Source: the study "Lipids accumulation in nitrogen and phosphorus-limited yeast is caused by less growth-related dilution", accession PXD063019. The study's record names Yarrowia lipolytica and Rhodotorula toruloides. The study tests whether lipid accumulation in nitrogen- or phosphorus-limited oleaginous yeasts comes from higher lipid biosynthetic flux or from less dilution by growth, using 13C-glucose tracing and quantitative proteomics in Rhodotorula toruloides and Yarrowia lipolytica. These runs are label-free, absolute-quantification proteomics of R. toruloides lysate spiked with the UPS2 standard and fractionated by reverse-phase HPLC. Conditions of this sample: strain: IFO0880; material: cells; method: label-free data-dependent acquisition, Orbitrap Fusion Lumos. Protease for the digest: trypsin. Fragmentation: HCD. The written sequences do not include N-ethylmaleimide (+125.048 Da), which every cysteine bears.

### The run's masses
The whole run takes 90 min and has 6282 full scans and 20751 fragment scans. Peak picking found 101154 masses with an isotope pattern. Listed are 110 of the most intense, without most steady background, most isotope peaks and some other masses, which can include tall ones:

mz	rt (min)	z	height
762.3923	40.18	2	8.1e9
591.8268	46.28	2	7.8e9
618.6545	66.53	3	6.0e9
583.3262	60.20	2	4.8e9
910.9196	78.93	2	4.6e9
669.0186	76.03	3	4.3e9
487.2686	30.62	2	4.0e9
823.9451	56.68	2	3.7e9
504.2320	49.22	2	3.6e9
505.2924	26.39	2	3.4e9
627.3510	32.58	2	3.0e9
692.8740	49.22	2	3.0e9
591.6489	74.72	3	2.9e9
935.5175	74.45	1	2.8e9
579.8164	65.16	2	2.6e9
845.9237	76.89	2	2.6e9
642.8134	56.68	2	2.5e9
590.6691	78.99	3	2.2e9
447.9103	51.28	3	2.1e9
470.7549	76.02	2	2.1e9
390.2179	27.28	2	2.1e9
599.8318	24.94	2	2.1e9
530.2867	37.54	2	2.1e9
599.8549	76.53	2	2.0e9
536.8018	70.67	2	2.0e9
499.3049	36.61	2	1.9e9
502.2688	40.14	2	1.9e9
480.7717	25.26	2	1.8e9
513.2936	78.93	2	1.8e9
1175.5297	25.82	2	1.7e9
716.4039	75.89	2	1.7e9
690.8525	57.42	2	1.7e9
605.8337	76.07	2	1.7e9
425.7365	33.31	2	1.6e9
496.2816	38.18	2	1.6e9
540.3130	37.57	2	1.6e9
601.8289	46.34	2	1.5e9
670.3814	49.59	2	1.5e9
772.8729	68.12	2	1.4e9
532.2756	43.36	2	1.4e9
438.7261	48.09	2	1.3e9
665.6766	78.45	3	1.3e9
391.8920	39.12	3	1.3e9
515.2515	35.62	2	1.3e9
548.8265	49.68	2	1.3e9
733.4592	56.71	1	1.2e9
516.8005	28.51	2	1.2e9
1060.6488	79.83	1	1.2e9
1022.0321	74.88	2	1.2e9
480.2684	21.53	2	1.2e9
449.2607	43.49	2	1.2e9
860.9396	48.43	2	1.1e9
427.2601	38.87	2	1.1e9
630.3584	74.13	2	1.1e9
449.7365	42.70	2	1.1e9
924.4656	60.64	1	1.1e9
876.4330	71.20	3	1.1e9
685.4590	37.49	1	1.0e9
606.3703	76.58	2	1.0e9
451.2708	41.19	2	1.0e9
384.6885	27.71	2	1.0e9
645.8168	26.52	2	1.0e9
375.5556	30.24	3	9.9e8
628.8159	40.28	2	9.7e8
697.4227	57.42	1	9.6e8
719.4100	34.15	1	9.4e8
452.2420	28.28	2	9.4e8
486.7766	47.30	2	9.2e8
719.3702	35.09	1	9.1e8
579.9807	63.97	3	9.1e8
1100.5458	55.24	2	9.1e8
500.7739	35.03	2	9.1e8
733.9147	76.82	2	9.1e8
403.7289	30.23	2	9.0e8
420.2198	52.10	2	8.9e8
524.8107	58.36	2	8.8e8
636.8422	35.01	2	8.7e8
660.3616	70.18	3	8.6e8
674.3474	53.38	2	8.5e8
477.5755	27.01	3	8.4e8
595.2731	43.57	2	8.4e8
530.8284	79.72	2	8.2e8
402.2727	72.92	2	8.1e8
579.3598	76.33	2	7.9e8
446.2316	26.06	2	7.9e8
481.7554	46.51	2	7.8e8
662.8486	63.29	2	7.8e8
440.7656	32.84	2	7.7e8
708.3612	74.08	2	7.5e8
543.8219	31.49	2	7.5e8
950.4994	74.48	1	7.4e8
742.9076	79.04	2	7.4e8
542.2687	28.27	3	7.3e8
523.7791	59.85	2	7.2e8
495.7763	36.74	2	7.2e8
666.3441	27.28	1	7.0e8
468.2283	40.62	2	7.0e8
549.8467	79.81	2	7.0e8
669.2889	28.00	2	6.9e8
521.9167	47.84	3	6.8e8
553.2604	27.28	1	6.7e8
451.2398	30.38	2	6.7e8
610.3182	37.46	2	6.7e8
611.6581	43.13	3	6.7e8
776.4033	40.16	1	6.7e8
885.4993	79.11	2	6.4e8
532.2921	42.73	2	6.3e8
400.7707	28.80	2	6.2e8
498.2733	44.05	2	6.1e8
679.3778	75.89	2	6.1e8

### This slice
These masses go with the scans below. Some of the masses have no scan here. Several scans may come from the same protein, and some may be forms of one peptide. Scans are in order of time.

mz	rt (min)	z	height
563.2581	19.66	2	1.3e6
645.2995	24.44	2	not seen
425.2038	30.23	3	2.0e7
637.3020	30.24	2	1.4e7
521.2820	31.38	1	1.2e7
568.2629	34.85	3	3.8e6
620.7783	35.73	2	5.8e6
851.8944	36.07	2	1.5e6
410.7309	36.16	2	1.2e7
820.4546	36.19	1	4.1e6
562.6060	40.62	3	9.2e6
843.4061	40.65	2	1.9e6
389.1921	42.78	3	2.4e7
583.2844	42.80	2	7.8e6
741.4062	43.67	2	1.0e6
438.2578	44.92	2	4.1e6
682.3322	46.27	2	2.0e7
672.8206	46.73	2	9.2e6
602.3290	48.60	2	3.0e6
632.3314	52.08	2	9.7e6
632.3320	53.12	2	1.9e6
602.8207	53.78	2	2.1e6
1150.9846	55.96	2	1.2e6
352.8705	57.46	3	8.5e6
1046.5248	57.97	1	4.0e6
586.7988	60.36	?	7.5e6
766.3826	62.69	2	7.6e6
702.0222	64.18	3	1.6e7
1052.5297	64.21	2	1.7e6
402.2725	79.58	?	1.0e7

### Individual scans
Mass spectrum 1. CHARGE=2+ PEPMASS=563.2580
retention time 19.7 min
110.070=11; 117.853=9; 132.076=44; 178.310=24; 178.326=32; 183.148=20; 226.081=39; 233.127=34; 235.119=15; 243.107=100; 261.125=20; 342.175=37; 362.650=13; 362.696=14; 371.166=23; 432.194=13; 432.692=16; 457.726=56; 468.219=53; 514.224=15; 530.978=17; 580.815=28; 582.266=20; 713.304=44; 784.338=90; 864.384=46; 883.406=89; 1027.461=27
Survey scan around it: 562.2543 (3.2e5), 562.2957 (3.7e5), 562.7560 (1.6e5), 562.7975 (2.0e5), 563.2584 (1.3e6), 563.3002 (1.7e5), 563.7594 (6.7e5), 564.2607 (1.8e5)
ID: NQVAMNPHNT
Conf.: 99%
Alternatives: -
Protein: Heat shock protein 70 family (AAT19DRAFT_9983, A0A2T0A1H5)
Fragment assignments: 371.166 is y3; 468.219 is y4; 582.266 is y5; 713.304 is y6; 784.338 is y7; 883.406 is y8; 243.107 is b2; 342.175 is b3; 226.081 is b2-NH3; 235.119 is int PH; 110.070 is immonium H

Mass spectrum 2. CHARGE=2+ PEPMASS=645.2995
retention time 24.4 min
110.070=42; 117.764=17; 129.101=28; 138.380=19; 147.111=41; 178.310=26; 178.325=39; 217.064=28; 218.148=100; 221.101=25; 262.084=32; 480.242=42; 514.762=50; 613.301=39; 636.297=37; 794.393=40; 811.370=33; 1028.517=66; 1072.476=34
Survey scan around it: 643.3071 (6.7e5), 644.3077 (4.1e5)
ID: M(+15.99)NPHNTVFDAK
Conf.: 99%
Alternatives: -
Protein: Heat shock protein 70 family (AAT19DRAFT_9983, A0A2T0A1H5)
Fragment assignments: 147.111 is y1; 218.148 is y2; 480.242 is y4; 794.393 is y7; 1028.517 is y9; 514.762 is y9++; 262.084 is b2; 129.101 is y1-H2O; 613.301 is parent-CH4SO++; 636.297 is parent-H2O++; 110.070 is immonium H

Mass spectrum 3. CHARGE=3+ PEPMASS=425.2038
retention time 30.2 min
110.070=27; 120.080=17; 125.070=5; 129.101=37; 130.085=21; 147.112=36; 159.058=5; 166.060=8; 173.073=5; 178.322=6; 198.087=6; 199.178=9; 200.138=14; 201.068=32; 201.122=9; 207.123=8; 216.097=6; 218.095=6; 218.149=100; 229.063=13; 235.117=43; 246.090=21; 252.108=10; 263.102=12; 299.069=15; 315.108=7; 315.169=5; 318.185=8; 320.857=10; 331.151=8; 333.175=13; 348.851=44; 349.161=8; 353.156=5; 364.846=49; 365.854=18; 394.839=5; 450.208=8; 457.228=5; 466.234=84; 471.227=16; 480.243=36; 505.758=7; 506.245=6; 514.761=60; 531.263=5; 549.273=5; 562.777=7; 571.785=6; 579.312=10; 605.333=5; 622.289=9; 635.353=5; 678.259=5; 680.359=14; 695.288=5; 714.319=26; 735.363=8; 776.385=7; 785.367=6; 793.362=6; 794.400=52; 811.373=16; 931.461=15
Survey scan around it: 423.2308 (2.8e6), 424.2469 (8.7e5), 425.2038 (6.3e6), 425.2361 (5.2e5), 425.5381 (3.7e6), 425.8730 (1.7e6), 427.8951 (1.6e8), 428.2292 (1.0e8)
Relative to scan 2, the neutral mass is about 15.99 Da lighter. The peaks in common include scan 2's y1, y2, y4, y7 and y9++. Moved by the same mass: scan 2's b2 to 246.090.
ID: MNPHNTVFDAK
Conf.: 99%
Alternatives: -
Protein: Heat shock protein 70 family (AAT19DRAFT_9983, A0A2T0A1H5)
Fragment assignments: 147.112 is y1; 218.149 is y2; 333.175 is y3; 480.243 is y4; 579.312 is y5; 680.359 is y6; 794.400 is y7; 931.461 is y8; 466.234 is y8++; 514.761 is y9++; 571.785 is y10++; 246.090 is b2; 695.288 is b6; 129.101 is y1-H2O; 130.085 is y1-NH3; 200.138 is y2-H2O; 201.122 is y2-NH3; 315.169 is y3-H2O; 776.385 is y7-H2O; 457.228 is y8-H2O++; 505.758 is y9-H2O++; 506.245 is y9-NH3++; 562.777 is y10-H2O++; 229.063 is b2-NH3; 678.259 is b6-NH3; 218.095 is a2; 198.087 is int NT-H2O; 207.123 is int PH-CO; 216.097 is int NT; 235.117 is int PH; 252.108 is int HN; 263.102 is int FD; 349.161 is int NPH; 353.156 is int HNT; 450.208 is int PHNT; 549.273 is int PHNTV; 110.070 is immonium H; 120.080 is immonium F

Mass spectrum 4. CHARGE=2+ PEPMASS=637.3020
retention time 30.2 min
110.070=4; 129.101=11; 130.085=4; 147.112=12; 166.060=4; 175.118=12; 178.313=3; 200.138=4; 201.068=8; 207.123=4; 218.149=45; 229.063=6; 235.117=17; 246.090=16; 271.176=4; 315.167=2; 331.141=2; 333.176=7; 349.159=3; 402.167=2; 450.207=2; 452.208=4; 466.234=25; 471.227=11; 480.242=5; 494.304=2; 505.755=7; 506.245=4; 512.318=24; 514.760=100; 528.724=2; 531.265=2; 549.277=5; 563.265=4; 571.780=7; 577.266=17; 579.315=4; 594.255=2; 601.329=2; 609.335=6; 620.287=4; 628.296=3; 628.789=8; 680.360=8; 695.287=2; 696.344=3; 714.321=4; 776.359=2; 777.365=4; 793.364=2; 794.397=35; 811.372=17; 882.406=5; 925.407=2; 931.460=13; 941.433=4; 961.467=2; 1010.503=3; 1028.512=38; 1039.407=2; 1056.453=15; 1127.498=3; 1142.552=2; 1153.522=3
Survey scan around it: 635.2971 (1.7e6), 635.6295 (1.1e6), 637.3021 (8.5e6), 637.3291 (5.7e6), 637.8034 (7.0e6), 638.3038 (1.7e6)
Same neutral mass as scan 3, in a different charge state and at about the same time. Recurring here: scan 3's y4, y5, y6, y7, y8, y8++, y9++ and y10++.
ID: MNPHNTVFDAK
Conf.: 99%
Alternatives: -
Protein: Heat shock protein 70 family (AAT19DRAFT_9983, A0A2T0A1H5)
Fragment assignments: 147.112 is y1; 218.149 is y2; 333.176 is y3; 480.242 is y4; 579.315 is y5; 680.360 is y6; 794.397 is y7; 931.460 is y8; 466.234 is y8++; 1028.512 is y9; 514.760 is y9++; 1142.552 is y10; 571.780 is y10++; 246.090 is b2; 695.287 is b6; 941.433 is b8; 1056.453 is b9; 528.724 is b9++; 1127.498 is b10; 129.101 is y1-H2O; 130.085 is y1-NH3; 200.138 is y2-H2O; 315.167 is y3-H2O; 777.365 is y7-NH3; 1010.503 is y9-H2O; 505.755 is y9-H2O++; 506.245 is y9-NH3++; 563.265 is y10-NH3++; 229.063 is b2-NH3; 776.359 is b7-H2O; 628.296 is parent-H2O++; 628.789 is parent-NH3++; 207.123 is int PH-CO; 235.117 is int PH; 349.159 is int NPH; 450.207 is int PHNT; 549.277 is int PHNTV; 696.344 is int PHNTVF; 110.070 is immonium H

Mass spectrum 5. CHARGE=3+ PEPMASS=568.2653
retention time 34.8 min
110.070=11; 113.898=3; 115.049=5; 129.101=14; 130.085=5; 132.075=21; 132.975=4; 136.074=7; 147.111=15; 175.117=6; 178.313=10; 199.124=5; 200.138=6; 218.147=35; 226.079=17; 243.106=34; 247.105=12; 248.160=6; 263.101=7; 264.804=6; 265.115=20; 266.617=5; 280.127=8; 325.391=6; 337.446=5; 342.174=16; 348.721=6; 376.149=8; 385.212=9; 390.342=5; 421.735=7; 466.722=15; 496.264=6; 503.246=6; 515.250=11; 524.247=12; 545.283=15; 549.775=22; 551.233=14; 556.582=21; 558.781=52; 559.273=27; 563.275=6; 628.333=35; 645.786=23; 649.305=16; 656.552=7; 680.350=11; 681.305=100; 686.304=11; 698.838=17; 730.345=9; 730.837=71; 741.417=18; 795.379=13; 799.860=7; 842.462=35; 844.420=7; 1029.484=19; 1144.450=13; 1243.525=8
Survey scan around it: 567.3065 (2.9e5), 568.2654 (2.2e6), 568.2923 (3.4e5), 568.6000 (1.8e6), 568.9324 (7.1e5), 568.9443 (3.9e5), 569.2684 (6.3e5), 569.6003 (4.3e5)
Relative to scan 3, the neutral mass is about 429.18 Da heavier. Shared peaks include that scan's y1, y2 and y6.
ID: NQVAM(+15.99)NPHN(+0.98)TVFDAK
Conf.: 98%
Alternatives: -
Protein: Heat shock protein 70 family (AAT19DRAFT_9983, A0A2T0A1H5)
Fragment assignments: 147.111 is y1; 218.147 is y2; 680.350 is y6; 795.379 is y7; 466.722 is y8++; 1029.484 is y9; 515.250 is y9++; 645.786 is y11++; 681.305 is y12++; 730.837 is y13++; 243.106 is b2; 342.174 is b3; 129.101 is y1-H2O; 130.085 is y1-NH3; 200.138 is y2-H2O; 649.305 is y12-CH4SO++; 698.838 is y13-CH4SO++; 226.079 is b2-NH3; 263.101 is int FD; 110.070 is immonium H

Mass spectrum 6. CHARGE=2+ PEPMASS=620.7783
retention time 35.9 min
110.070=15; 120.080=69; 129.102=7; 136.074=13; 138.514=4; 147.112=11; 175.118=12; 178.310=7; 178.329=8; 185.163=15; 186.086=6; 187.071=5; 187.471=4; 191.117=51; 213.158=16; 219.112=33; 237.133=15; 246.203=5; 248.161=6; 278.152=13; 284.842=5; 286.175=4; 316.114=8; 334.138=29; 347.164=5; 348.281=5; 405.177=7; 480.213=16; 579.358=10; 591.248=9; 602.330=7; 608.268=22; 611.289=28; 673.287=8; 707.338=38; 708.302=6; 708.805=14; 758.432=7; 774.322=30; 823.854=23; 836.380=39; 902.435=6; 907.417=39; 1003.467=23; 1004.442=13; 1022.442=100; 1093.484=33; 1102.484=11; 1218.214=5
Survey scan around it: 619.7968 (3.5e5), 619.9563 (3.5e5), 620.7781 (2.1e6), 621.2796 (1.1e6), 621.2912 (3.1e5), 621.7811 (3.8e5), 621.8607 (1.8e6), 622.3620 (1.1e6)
ID: FADAEVQSDMK
Conf.: 99%
Alternatives: -
Protein: Heat shock protein 70 family (AAT19DRAFT_9983, A0A2T0A1H5)
Fragment assignments: 147.112 is y1; 278.152 is y2; 480.213 is y4; 608.268 is y5; 707.338 is y6; 836.380 is y7; 907.417 is y8; 1022.442 is y9; 1093.484 is y10; 219.112 is b2; 334.138 is b3; 405.177 is b4; 129.102 is y1-H2O; 591.248 is y5-NH3; 1004.442 is y9-H2O; 191.117 is a2; 187.071 is int AD; 316.114 is int DAE; 120.080 is immonium F

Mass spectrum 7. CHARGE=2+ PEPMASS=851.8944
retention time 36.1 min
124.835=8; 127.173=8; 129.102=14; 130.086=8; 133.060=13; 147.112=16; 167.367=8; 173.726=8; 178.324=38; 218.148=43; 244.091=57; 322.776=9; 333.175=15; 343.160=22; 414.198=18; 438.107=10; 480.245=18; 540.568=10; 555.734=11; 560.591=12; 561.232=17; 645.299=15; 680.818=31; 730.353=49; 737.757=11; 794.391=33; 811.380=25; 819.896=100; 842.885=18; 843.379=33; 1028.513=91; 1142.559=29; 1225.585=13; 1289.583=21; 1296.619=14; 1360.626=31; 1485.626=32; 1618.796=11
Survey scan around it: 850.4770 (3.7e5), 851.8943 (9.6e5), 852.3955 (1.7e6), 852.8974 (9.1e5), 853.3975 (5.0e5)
Against scan 2, the neutral mass is about 413.19 Da heavier. Shared peaks include scan 2's y1, y2, y4, y7 and y9.
ID: N(+0.98)QVAM(+15.99)NPHNTVFDAK
Conf.: 75%
Alternatives: NQ(+0.98)VAM(+15.99)NPHNTVFDAK, probability 25%
Same sequence; the site is what is uncertain.
Protein: Heat shock protein 70 family (AAT19DRAFT_9983, A0A2T0A1H5)
Fragment assignments (best match): 147.112 is y1; 218.148 is y2; 333.175 is y3; 480.245 is y4; 794.391 is y7; 1028.513 is y9; 1142.559 is y10; 1289.583 is y11; 645.299 is y11++; 1360.626 is y12; 680.818 is y12++; 730.353 is y13++; 244.091 is b2; 343.160 is b3; 414.198 is b4; 561.232 is b5; 1485.626 is b13; 129.102 is y1-H2O; 130.086 is y1-NH3; 1225.585 is y11-CH4SO; 819.896 is parent-CH4SO++; 842.885 is parent-H2O++; 843.379 is parent-NH3++

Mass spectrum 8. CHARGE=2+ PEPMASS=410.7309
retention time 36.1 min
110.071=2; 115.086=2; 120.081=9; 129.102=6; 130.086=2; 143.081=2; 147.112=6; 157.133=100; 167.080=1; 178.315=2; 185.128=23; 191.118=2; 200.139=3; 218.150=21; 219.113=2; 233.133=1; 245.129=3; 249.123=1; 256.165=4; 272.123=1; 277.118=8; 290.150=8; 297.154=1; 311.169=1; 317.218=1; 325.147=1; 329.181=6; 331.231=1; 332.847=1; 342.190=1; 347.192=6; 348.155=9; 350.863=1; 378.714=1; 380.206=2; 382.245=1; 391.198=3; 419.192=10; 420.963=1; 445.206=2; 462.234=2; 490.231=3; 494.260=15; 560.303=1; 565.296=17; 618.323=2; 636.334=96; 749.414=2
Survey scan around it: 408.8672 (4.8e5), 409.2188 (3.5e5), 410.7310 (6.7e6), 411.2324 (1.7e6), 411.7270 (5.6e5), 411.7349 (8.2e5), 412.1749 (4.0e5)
ID: AIAAFEAK
Conf.: 99%
Alternatives: -
Protein: ATP synthase subunit d, mitochondrial (AAT19DRAFT_14912, A0A2T0A9B8)
Fragment assignments: 147.112 is y1; 218.150 is y2; 347.192 is y3; 494.260 is y4; 565.296 is y5; 636.334 is y6; 749.414 is y7; 185.128 is b2; 256.165 is b3; 129.102 is y1-H2O; 130.086 is y1-NH3; 200.139 is y2-H2O; 329.181 is y3-H2O; 618.323 is y6-H2O; 157.133 is a2; 115.086 is int AA-CO; 143.081 is int AA; 191.118 is int AF-CO; 219.113 is int AF; 249.123 is int FE-CO; 277.118 is int FE; 290.150 is int AAF; 348.155 is int AFE; 419.192 is int AAFE; 120.081 is immonium F

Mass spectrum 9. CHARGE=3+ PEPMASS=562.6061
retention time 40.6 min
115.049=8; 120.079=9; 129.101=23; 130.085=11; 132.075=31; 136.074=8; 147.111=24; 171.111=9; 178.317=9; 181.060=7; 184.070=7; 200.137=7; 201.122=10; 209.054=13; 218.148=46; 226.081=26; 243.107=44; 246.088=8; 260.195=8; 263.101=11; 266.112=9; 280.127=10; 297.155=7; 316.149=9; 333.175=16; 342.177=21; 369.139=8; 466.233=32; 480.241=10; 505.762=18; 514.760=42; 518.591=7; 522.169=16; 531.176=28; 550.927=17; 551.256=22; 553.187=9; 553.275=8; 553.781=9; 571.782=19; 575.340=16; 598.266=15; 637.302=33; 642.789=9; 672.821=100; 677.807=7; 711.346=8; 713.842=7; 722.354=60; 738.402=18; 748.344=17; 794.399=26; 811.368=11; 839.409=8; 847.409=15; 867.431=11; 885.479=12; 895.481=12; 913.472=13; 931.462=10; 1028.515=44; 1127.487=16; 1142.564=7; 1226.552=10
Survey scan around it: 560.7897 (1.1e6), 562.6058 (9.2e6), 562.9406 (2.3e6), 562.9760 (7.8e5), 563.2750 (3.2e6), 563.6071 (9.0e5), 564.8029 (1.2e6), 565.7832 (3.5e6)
Relative to scan 3, this peptide measures about 412.21 Da heavier. Recurring here: that scan's y2, y3, y4, y7, y8, y8++, y9++ and y10++.
ID: NQVAMNPHNTVFDAK
Conf.: 99%
Alternatives: -
Protein: Heat shock protein 70 family (AAT19DRAFT_9983, A0A2T0A1H5)
Fragment assignments: 147.111 is y1; 218.148 is y2; 333.175 is y3; 480.241 is y4; 794.399 is y7; 931.462 is y8; 466.233 is y8++; 1028.515 is y9; 514.760 is y9++; 1142.564 is y10; 571.782 is y10++; 637.302 is y11++; 672.821 is y12++; 722.354 is y13++; 243.107 is b2; 342.177 is b3; 129.101 is y1-H2O; 130.085 is y1-NH3; 200.137 is y2-H2O; 201.122 is y2-NH3; 316.149 is y3-NH3; 713.842 is y13-NH3++; 226.081 is b2-NH3; 171.111 is int VA; 246.088 is int MN; 263.101 is int FD; 120.079 is immonium F

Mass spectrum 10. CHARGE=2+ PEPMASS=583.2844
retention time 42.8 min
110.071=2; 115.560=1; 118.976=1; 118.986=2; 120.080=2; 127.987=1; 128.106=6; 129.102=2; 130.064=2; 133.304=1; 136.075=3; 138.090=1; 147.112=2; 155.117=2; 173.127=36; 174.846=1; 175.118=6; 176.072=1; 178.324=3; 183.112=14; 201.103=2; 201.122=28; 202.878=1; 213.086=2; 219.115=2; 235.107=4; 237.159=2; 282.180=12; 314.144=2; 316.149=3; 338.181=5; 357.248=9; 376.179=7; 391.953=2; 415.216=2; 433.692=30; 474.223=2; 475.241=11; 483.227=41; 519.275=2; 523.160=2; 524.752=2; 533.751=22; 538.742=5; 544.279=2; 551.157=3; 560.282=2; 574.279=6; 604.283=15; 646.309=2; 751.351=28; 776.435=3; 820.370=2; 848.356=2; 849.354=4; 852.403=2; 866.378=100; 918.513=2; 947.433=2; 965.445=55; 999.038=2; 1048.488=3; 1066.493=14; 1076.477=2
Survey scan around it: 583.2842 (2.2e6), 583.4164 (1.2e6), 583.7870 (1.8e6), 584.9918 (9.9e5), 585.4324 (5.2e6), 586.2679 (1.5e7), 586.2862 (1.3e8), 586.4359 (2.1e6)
ID: VTVDFEHYR
Conf.: 99%
Alternatives: -
Protein: ATP synthase subunit d, mitochondrial (AAT19DRAFT_14912, A0A2T0A9B8)
Fragment assignments: 175.118 is y1; 338.181 is y2; 475.241 is y3; 604.283 is y4; 751.351 is y5; 376.179 is y5++; 866.378 is y6; 433.692 is y6++; 965.445 is y7; 483.227 is y7++; 1066.493 is y8; 533.751 is y8++; 201.122 is b2; 415.216 is b4; 849.354 is y6-NH3; 947.433 is y7-H2O; 474.223 is y7-H2O++; 1048.488 is y8-H2O; 183.112 is b2-H2O; 282.180 is b3-H2O; 544.279 is b5-H2O; 173.127 is a2; 574.279 is parent-H2O++; 316.149 is int TVD; 110.071 is immonium H; 120.080 is immonium F; 136.075 is immonium Y

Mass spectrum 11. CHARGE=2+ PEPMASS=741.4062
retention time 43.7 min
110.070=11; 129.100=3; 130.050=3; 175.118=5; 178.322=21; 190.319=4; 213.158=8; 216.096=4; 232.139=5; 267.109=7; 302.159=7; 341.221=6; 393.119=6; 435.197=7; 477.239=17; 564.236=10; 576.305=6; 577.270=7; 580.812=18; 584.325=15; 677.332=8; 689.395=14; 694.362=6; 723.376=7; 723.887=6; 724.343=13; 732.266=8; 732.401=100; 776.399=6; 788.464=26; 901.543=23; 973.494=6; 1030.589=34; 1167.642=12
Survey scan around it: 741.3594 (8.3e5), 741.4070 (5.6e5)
ID: QSVHEIVLVGGSTR
Conf.: 99%
Alternatives: -
Protein: Heat shock protein 70 family (AAT19DRAFT_9983, A0A2T0A1H5)
Fragment assignments: 175.118 is y1; 477.239 is y5; 576.305 is y6; 689.395 is y7; 788.464 is y8; 901.543 is y9; 1030.589 is y10; 1167.642 is y11; 584.325 is y11++; 216.096 is b2; 694.362 is b6; 435.197 is b4-NH3; 564.236 is b5-NH3; 677.332 is b6-NH3; 776.399 is b7-NH3; 732.401 is parent-H2O++; 213.158 is int IV; 267.109 is int HE; 110.070 is immonium H

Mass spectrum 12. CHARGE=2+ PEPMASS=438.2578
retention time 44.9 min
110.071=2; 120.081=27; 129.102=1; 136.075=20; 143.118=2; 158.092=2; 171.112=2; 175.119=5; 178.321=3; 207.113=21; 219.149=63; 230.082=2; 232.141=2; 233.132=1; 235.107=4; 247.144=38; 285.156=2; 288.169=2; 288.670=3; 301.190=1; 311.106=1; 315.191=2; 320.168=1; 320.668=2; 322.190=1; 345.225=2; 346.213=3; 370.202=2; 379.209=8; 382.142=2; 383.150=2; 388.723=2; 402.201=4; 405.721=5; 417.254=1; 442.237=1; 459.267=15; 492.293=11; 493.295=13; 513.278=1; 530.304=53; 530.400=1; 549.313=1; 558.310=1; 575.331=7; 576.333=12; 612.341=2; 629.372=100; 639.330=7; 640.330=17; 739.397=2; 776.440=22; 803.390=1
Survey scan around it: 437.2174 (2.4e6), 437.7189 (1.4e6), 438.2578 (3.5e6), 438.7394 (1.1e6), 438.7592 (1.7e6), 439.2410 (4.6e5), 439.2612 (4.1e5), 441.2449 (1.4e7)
ID: VFVANIGR
Conf.: 99%
Alternatives: -
Protein: CPSF A subunit region-domain containing protein (FGENESH: predicted gene_6.2, A0A0K3CBU2)
Fragment assignments: 175.119 is y1; 232.141 is y2; 345.225 is y3; 459.267 is y4; 530.304 is y5; 629.372 is y6; 315.191 is y6++; 776.440 is y7; 388.723 is y7++; 247.144 is b2; 346.213 is b3; 417.254 is b4; 158.092 is y1-NH3; 442.237 is y4-NH3; 612.341 is y6-NH3; 513.278 is b5-H2O; 219.149 is a2; 143.118 is int VA-CO; 171.112 is int VA; 285.156 is int VAN; 120.081 is immonium F

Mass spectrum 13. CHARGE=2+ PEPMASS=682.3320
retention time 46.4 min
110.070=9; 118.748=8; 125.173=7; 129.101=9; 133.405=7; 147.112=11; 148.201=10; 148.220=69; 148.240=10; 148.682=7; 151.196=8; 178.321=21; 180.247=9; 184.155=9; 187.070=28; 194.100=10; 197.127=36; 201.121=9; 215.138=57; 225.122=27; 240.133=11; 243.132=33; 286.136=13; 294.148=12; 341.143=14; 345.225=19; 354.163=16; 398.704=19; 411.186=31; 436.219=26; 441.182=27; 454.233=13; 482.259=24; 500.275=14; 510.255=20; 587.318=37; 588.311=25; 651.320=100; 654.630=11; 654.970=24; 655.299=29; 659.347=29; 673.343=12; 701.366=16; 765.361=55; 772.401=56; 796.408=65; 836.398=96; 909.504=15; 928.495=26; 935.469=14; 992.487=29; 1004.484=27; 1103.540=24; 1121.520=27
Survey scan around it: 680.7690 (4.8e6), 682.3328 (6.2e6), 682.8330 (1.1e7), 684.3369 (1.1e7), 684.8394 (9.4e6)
ID: ELEGVANPIM(+15.99)M(+15.99)K
Conf.: 99%
Alternatives: -
Protein: Heat shock protein 70 family (AAT19DRAFT_9983, A0A2T0A1H5)
Fragment assignments: 147.112 is y1; 294.148 is y2; 441.182 is y3; 651.320 is y5; 765.361 is y6; 836.398 is y7; 935.469 is y8; 992.487 is y9; 1121.520 is y10; 243.132 is b2; 129.101 is y1-H2O; 587.318 is y5-CH4SO; 701.366 is y6-CH4SO; 772.401 is y7-CH4SO; 928.495 is y9-CH4SO; 225.122 is b2-H2O; 354.163 is b3-H2O; 411.186 is b4-H2O; 510.255 is b5-H2O; 215.138 is a2; 187.070 is int EG; 286.136 is int EGV

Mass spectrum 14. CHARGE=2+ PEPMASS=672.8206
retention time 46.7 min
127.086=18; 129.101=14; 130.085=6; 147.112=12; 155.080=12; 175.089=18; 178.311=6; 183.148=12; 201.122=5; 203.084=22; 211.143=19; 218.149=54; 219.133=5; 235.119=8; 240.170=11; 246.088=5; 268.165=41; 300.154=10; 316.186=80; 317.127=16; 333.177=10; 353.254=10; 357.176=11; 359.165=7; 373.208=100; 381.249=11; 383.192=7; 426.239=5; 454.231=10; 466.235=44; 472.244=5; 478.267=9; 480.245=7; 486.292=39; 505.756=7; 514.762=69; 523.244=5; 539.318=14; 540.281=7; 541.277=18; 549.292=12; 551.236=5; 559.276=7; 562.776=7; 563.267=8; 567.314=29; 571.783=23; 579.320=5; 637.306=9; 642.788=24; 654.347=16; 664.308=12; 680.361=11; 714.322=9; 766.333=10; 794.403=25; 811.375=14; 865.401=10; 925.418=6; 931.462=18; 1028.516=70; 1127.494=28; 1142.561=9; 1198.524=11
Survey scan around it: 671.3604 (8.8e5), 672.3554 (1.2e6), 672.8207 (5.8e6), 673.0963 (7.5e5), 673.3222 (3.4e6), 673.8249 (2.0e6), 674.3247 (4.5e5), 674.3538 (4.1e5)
Compared with scan 3, this peptide measures about 71.04 Da heavier. Shared peaks include that scan's y4, y5, y6, y7, y8, y8++, y9++ and y10++. Shifted by that mass: that scan's b2 to 317.127 (b3 here), b6 to 766.333 (b7 here).
ID: AMNPHNTVFDAK
Conf.: 99%
Alternatives: -
Protein: Heat shock protein 70 family (AAT19DRAFT_9983, A0A2T0A1H5)
Fragment assignments: 147.112 is y1; 218.149 is y2; 333.177 is y3; 480.245 is y4; 579.320 is y5; 680.361 is y6; 794.403 is y7; 931.462 is y8; 466.235 is y8++; 1028.516 is y9; 514.762 is y9++; 1142.561 is y10; 571.783 is y10++; 637.306 is y11++; 203.084 is b2; 317.127 is b3; 551.236 is b5; 766.333 is b7; 865.401 is b8; 1127.494 is b10; 1198.524 is b11; 129.101 is y1-H2O; 130.085 is y1-NH3; 201.122 is y2-NH3; 505.756 is y9-H2O++; 562.776 is y10-H2O++; 563.267 is y10-NH3++; 175.089 is a2; 523.244 is a5; 664.308 is parent-NH3++; 235.119 is int PH; 246.088 is int MN

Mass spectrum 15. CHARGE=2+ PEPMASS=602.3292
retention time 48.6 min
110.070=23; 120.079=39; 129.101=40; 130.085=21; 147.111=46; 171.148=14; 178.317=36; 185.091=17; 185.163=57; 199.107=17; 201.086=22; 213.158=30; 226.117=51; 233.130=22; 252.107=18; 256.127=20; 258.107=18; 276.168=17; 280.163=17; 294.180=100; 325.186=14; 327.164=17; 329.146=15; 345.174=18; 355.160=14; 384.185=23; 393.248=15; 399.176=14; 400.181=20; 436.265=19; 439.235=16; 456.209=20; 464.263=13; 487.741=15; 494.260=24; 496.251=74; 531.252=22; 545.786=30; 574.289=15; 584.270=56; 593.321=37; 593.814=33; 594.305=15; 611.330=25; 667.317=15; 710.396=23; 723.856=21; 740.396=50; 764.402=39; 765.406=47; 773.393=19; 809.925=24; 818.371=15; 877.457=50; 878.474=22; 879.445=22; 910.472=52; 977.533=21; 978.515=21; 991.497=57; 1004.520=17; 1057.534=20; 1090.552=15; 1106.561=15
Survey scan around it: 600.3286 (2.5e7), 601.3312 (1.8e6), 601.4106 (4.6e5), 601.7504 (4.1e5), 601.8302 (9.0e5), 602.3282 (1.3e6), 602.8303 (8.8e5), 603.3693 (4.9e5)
ID: LVNHFVAEFK
Conf.: 99%
Alternatives: -
Protein: Heat shock protein 70 family (AAT19DRAFT_9983, A0A2T0A1H5)
Fragment assignments: 147.111 is y1; 294.180 is y2; 494.260 is y4; 593.321 is y5; 740.396 is y6; 877.457 is y7; 439.235 is y7++; 991.497 is y8; 496.251 is y8++; 1090.552 is y9; 545.786 is y9++; 213.158 is b2; 464.263 is b4; 611.330 is b5; 710.396 is b6; 910.472 is b8; 1057.534 is b9; 129.101 is y1-H2O; 130.085 is y1-NH3; 276.168 is y2-H2O; 487.741 is y8-NH3++; 594.305 is b5-NH3; 764.402 is b7-NH3; 185.163 is a2; 436.265 is a4; 593.814 is parent-NH3++; 201.086 is int AE; 252.107 is int NH; 399.176 is int NHF; 110.070 is immonium H; 120.079 is immonium F

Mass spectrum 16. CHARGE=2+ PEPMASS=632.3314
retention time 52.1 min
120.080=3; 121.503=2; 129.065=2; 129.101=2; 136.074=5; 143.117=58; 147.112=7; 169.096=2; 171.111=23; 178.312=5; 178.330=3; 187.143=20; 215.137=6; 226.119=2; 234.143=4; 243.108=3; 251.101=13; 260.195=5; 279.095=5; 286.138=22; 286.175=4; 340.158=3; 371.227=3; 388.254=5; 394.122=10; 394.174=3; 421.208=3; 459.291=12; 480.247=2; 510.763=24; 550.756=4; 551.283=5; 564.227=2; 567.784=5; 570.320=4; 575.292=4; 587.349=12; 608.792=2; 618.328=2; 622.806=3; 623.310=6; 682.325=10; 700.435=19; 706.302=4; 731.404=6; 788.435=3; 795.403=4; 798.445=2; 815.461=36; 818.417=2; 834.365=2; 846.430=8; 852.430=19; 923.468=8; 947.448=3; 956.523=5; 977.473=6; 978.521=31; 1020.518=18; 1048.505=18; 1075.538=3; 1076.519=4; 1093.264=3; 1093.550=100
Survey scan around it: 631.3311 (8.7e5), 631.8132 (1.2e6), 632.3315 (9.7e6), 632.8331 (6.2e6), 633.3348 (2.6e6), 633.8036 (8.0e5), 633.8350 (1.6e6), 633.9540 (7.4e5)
ID: AVDYDLQAQLK
Conf.: 99%
Alternatives: -
Protein: ATP synthase subunit d, mitochondrial (AAT19DRAFT_14912, A0A2T0A9B8)
Fragment assignments: 147.112 is y1; 260.195 is y2; 388.254 is y3; 459.291 is y4; 587.349 is y5; 700.435 is y6; 815.461 is y7; 978.521 is y8; 1093.550 is y9; 171.111 is b2; 286.138 is b3; 564.227 is b5; 129.101 is y1-H2O; 371.227 is y3-NH3; 570.320 is y5-NH3; 1075.538 is y9-H2O; 1076.519 is y9-NH3; 143.117 is a2; 251.101 is int DY-CO; 279.095 is int DY; 394.122 is int DYD; 136.074 is immonium Y

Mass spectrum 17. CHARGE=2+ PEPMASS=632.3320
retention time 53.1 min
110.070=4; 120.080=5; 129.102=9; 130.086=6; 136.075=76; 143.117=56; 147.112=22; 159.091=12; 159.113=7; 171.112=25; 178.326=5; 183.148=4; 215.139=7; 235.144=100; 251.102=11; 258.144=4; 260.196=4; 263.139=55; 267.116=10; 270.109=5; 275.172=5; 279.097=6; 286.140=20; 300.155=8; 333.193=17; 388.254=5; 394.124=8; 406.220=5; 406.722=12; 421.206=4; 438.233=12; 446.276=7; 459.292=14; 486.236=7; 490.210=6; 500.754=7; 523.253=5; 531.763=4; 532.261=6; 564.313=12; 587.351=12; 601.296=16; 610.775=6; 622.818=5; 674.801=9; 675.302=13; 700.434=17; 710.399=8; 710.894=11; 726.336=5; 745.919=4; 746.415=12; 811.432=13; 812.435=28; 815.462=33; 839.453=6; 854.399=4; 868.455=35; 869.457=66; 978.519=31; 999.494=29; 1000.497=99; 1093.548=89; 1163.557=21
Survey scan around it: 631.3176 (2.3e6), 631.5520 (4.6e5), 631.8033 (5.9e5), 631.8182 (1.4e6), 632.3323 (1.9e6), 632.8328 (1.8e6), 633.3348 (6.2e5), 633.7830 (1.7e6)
The same precursor as scan 16. The peaks in common include that scan's y2, y3, y4, y5, y6, y7, y8 and y9.
ID: AVDYDLQAQLK
Conf.: 99%
Alternatives: -
Protein: ATP synthase subunit d, mitochondrial (AAT19DRAFT_14912, A0A2T0A9B8)
Fragment assignments: 147.112 is y1; 260.196 is y2; 388.254 is y3; 459.292 is y4; 587.351 is y5; 700.434 is y6; 815.462 is y7; 978.519 is y8; 1093.548 is y9; 171.112 is b2; 286.140 is b3; 129.102 is y1-H2O; 130.086 is y1-NH3; 143.117 is a2; 258.144 is a3; 394.124 is int DYD; 136.075 is immonium Y

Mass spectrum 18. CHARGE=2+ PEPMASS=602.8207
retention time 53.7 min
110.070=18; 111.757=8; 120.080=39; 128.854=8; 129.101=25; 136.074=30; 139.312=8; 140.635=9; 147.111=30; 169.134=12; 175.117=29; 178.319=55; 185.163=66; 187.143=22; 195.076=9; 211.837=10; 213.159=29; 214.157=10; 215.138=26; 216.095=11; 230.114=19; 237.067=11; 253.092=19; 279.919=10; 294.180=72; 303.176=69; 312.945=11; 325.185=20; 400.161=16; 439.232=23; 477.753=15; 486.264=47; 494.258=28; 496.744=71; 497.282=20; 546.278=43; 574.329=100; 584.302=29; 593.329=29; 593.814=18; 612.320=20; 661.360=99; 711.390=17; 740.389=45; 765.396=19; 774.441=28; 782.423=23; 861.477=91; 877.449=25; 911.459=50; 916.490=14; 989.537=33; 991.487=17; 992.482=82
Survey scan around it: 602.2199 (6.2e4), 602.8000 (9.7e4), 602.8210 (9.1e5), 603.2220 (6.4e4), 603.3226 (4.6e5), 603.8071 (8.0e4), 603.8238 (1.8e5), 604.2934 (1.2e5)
Compared with scan 15, the neutral mass is about 0.98 Da heavier. The peaks in common include scan 15's b2, y1, y2, y4, y5, y6, y7 and y7++. Moved by the same mass, divided by the ion's charge: that scan's b5 to 612.320, b6 to 711.390, b8 to 911.459, y8 to 992.482, y8++ to 496.744.
ID: LVN(+0.98)HFVAEFK
Conf.: 99%
Alternatives: -
Protein: Heat shock protein 70 family (AAT19DRAFT_9983, A0A2T0A1H5)
Fragment assignments: 147.111 is y1; 294.180 is y2; 494.258 is y4; 593.329 is y5; 740.389 is y6; 877.449 is y7; 439.232 is y7++; 992.482 is y8; 496.744 is y8++; 546.278 is y9++; 213.159 is b2; 612.320 is b5; 711.390 is b6; 782.423 is b7; 911.459 is b8; 129.101 is y1-H2O; 765.396 is b7-NH3; 185.163 is a2; 593.814 is parent-H2O++; 253.092 is int N(+0.98)H; 400.161 is int N(+0.98)HF; 110.070 is immonium H; 120.080 is immonium F

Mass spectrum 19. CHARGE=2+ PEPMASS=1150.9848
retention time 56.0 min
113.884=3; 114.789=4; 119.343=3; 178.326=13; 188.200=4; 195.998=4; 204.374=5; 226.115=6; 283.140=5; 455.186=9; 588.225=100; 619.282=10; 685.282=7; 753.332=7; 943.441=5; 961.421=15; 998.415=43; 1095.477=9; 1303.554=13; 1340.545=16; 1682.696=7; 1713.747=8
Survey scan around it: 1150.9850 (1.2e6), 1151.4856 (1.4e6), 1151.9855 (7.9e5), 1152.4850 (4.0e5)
ID: AYGAAGGAPGGMPNMPGGAGAPGAGGDD
Conf.: 60%
Alternatives: none of these, probability 40%
Protein: Heat shock protein 70 family (AAT19DRAFT_9983, A0A2T0A1H5), if the peptide is right
Fragment assignments: 588.225 is y7; 998.415 is y13; 1340.545 is y16; 1682.696 is y20; 619.282 is b8; 961.421 is b12; 1303.554 is b15; 1713.747 is b21; 283.140 is int GGAP; 455.186 is int PGAGGD

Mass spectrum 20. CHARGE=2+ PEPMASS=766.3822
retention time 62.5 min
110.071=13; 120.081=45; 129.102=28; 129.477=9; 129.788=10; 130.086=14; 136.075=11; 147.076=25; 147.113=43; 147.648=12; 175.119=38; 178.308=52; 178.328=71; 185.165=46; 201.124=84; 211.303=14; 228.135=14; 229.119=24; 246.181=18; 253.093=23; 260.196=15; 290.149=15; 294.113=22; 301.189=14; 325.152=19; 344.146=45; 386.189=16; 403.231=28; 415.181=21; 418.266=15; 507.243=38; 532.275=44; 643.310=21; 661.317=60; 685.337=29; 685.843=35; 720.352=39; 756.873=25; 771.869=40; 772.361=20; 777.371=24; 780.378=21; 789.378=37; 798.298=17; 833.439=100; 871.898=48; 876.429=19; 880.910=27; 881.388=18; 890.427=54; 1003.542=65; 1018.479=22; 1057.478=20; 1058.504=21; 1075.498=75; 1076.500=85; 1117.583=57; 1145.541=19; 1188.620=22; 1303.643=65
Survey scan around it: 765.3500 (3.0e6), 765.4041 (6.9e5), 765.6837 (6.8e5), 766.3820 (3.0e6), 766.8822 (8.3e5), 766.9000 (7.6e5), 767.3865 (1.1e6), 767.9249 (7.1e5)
ID: DIDANGILNVSASDK
Conf.: 99%
Alternatives: -
Protein: Heat shock protein 70 family (AAT19DRAFT_9983, A0A2T0A1H5)
Fragment assignments: 147.113 is y1; 507.243 is y5; 720.352 is y7; 833.439 is y8; 1003.542 is y10; 1117.583 is y11; 1188.620 is y12; 1303.643 is y13; 229.119 is b2; 344.146 is b3; 415.181 is b4; 129.102 is y1-H2O; 130.086 is y1-NH3; 201.124 is a2

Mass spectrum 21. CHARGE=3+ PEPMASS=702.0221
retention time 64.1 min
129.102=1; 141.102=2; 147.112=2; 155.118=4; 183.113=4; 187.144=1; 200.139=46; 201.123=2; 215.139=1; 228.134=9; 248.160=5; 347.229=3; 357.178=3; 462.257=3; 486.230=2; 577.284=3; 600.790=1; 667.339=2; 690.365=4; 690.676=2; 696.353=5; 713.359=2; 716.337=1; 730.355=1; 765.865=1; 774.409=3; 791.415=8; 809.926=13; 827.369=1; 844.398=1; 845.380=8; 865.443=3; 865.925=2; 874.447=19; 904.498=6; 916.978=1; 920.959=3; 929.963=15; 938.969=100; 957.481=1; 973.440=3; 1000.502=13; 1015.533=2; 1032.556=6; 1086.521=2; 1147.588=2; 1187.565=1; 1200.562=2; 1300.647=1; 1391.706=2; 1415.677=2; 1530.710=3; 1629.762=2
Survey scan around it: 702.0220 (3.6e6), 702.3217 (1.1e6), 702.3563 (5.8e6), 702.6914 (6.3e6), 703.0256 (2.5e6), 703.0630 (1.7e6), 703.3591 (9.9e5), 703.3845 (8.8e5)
ID: NIEEARPFDQLTIDDVTK
Conf.: 99%
Alternatives: -
Protein: ATP synthase subunit d, mitochondrial (AAT19DRAFT_14912, A0A2T0A9B8)
Fragment assignments: 147.112 is y1; 248.160 is y2; 347.229 is y3; 462.257 is y4; 577.284 is y5; 690.365 is y6; 791.415 is y7; 904.498 is y8; 1032.556 is y9; 1147.588 is y10; 1391.706 is y12; 696.353 is y12++; 774.409 is y13++; 809.926 is y14++; 874.447 is y15++; 938.969 is y16++; 228.134 is b2; 357.178 is b3; 713.359 is b6; 957.481 is b8; 1200.562 is b10; 600.790 is b10++; 129.102 is y1-H2O; 1015.533 is y9-NH3; 865.443 is y15-H2O++; 865.925 is y15-NH3++; 929.963 is y16-H2O++; 200.139 is a2; 183.113 is int VT-H2O; 187.144 is int LT-CO; 201.123 is int VT; 215.139 is int LT; 486.230 is int EEAR

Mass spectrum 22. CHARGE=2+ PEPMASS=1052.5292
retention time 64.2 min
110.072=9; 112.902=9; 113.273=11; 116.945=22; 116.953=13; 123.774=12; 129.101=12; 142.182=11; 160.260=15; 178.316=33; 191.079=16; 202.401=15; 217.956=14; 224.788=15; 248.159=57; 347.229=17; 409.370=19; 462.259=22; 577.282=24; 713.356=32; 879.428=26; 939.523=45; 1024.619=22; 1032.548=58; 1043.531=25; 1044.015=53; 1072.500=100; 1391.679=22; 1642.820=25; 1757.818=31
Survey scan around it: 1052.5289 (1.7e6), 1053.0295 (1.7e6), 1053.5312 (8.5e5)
The same neutral mass as scan 21, in a different charge state and at about the same time. Recurring here: scan 21's b6, y2, y3, y4, y5, y9 and y12.
ID: NIEEARPFDQLTIDDVTK
Conf.: 90%
Alternatives: -
Protein: ATP synthase subunit d, mitochondrial (AAT19DRAFT_14912, A0A2T0A9B8)
Fragment assignments: 248.159 is y2; 347.229 is y3; 462.259 is y4; 577.282 is y5; 1032.548 is y9; 1391.679 is y12; 713.356 is b6; 1072.500 is b9; 1642.820 is b14; 1757.818 is b15; 879.428 is b15++; 129.101 is y1-H2O; 1043.531 is parent-H2O++; 1044.015 is parent-NH3++

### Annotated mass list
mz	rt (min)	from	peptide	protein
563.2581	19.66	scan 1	NQVAMNPHNT	Heat shock protein 70 family (A0A2T0A1H5)
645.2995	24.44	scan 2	M(+15.99)NPHNTVFDAK	Heat shock protein 70 family (A0A2T0A1H5)
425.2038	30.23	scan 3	MNPHNTVFDAK	Heat shock protein 70 family (A0A2T0A1H5)
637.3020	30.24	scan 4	MNPHNTVFDAK	Heat shock protein 70 family (A0A2T0A1H5)
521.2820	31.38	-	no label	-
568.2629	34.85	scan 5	NQVAM(+15.99)NPHN(+0.98)TVFDAK	Heat shock protein 70 family (A0A2T0A1H5)
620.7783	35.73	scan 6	FADAEVQSDMK	Heat shock protein 70 family (A0A2T0A1H5)
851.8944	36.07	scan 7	N(+0.98)QVAM(+15.99)NPHNTVFDAK (site uncertain)	Heat shock protein 70 family (A0A2T0A1H5)
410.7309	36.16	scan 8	AIAAFEAK	ATP synthase subunit d, mitochondrial (A0A2T0A9B8)
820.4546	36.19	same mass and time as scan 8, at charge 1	AIAAFEAK	ATP synthase subunit d, mitochondrial (A0A2T0A9B8)
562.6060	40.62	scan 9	NQVAMNPHNTVFDAK	Heat shock protein 70 family (A0A2T0A1H5)
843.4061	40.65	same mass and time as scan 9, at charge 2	NQVAMNPHNTVFDAK	Heat shock protein 70 family (A0A2T0A1H5)
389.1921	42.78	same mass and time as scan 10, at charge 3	VTVDFEHYR	ATP synthase subunit d, mitochondrial (A0A2T0A9B8)
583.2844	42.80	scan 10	VTVDFEHYR	ATP synthase subunit d, mitochondrial (A0A2T0A9B8)
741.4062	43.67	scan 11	QSVHEIVLVGGSTR	Heat shock protein 70 family (A0A2T0A1H5)
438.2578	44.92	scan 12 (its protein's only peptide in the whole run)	VFVANIGR	CPSF A subunit region-domain containing protein (A0A0K3CBU2) (rests on one peptide)
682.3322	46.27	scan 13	ELEGVANPIM(+15.99)M(+15.99)K	Heat shock protein 70 family (A0A2T0A1H5)
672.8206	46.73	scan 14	AMNPHNTVFDAK	Heat shock protein 70 family (A0A2T0A1H5)
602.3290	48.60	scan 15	LVNHFVAEFK	Heat shock protein 70 family (A0A2T0A1H5)
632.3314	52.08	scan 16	AVDYDLQAQLK	ATP synthase subunit d, mitochondrial (A0A2T0A9B8)
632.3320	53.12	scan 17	AVDYDLQAQLK	ATP synthase subunit d, mitochondrial (A0A2T0A9B8)
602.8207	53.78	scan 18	LVN(+0.98)HFVAEFK	Heat shock protein 70 family (A0A2T0A1H5)
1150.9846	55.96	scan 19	AYGAAGGAPGGMPNMPGGAGAPGAGGDD (uncertain)	Heat shock protein 70 family (A0A2T0A1H5), if the peptide is right
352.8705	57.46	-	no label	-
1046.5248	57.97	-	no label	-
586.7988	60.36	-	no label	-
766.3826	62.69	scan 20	DIDANGILNVSASDK	Heat shock protein 70 family (A0A2T0A1H5)
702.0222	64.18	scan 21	NIEEARPFDQLTIDDVTK	ATP synthase subunit d, mitochondrial (A0A2T0A9B8)
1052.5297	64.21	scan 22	NIEEARPFDQLTIDDVTK	ATP synthase subunit d, mitochondrial (A0A2T0A9B8)
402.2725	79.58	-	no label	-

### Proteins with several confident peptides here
- Scans 1, 2, 3, 4, 5, 6, 7, 9, 11, 13, 14, 15, 18 and 20: 9 peptides of Heat shock protein 70 family (AAT19DRAFT_9983, A0A2T0A1H5). These scans cover residues 56-70, 77-87, 236-245, 328-341, 478-492 and 596-607 of its 663 residues. Scan 19 may belong here too.
- Scans 8, 10, 16, 17, 21 and 22: 4 peptides of ATP synthase subunit d, mitochondrial (AAT19DRAFT_14912, A0A2T0A9B8). These scans cover residues 46-54, 75-93 and 169-186 of its 292 residues.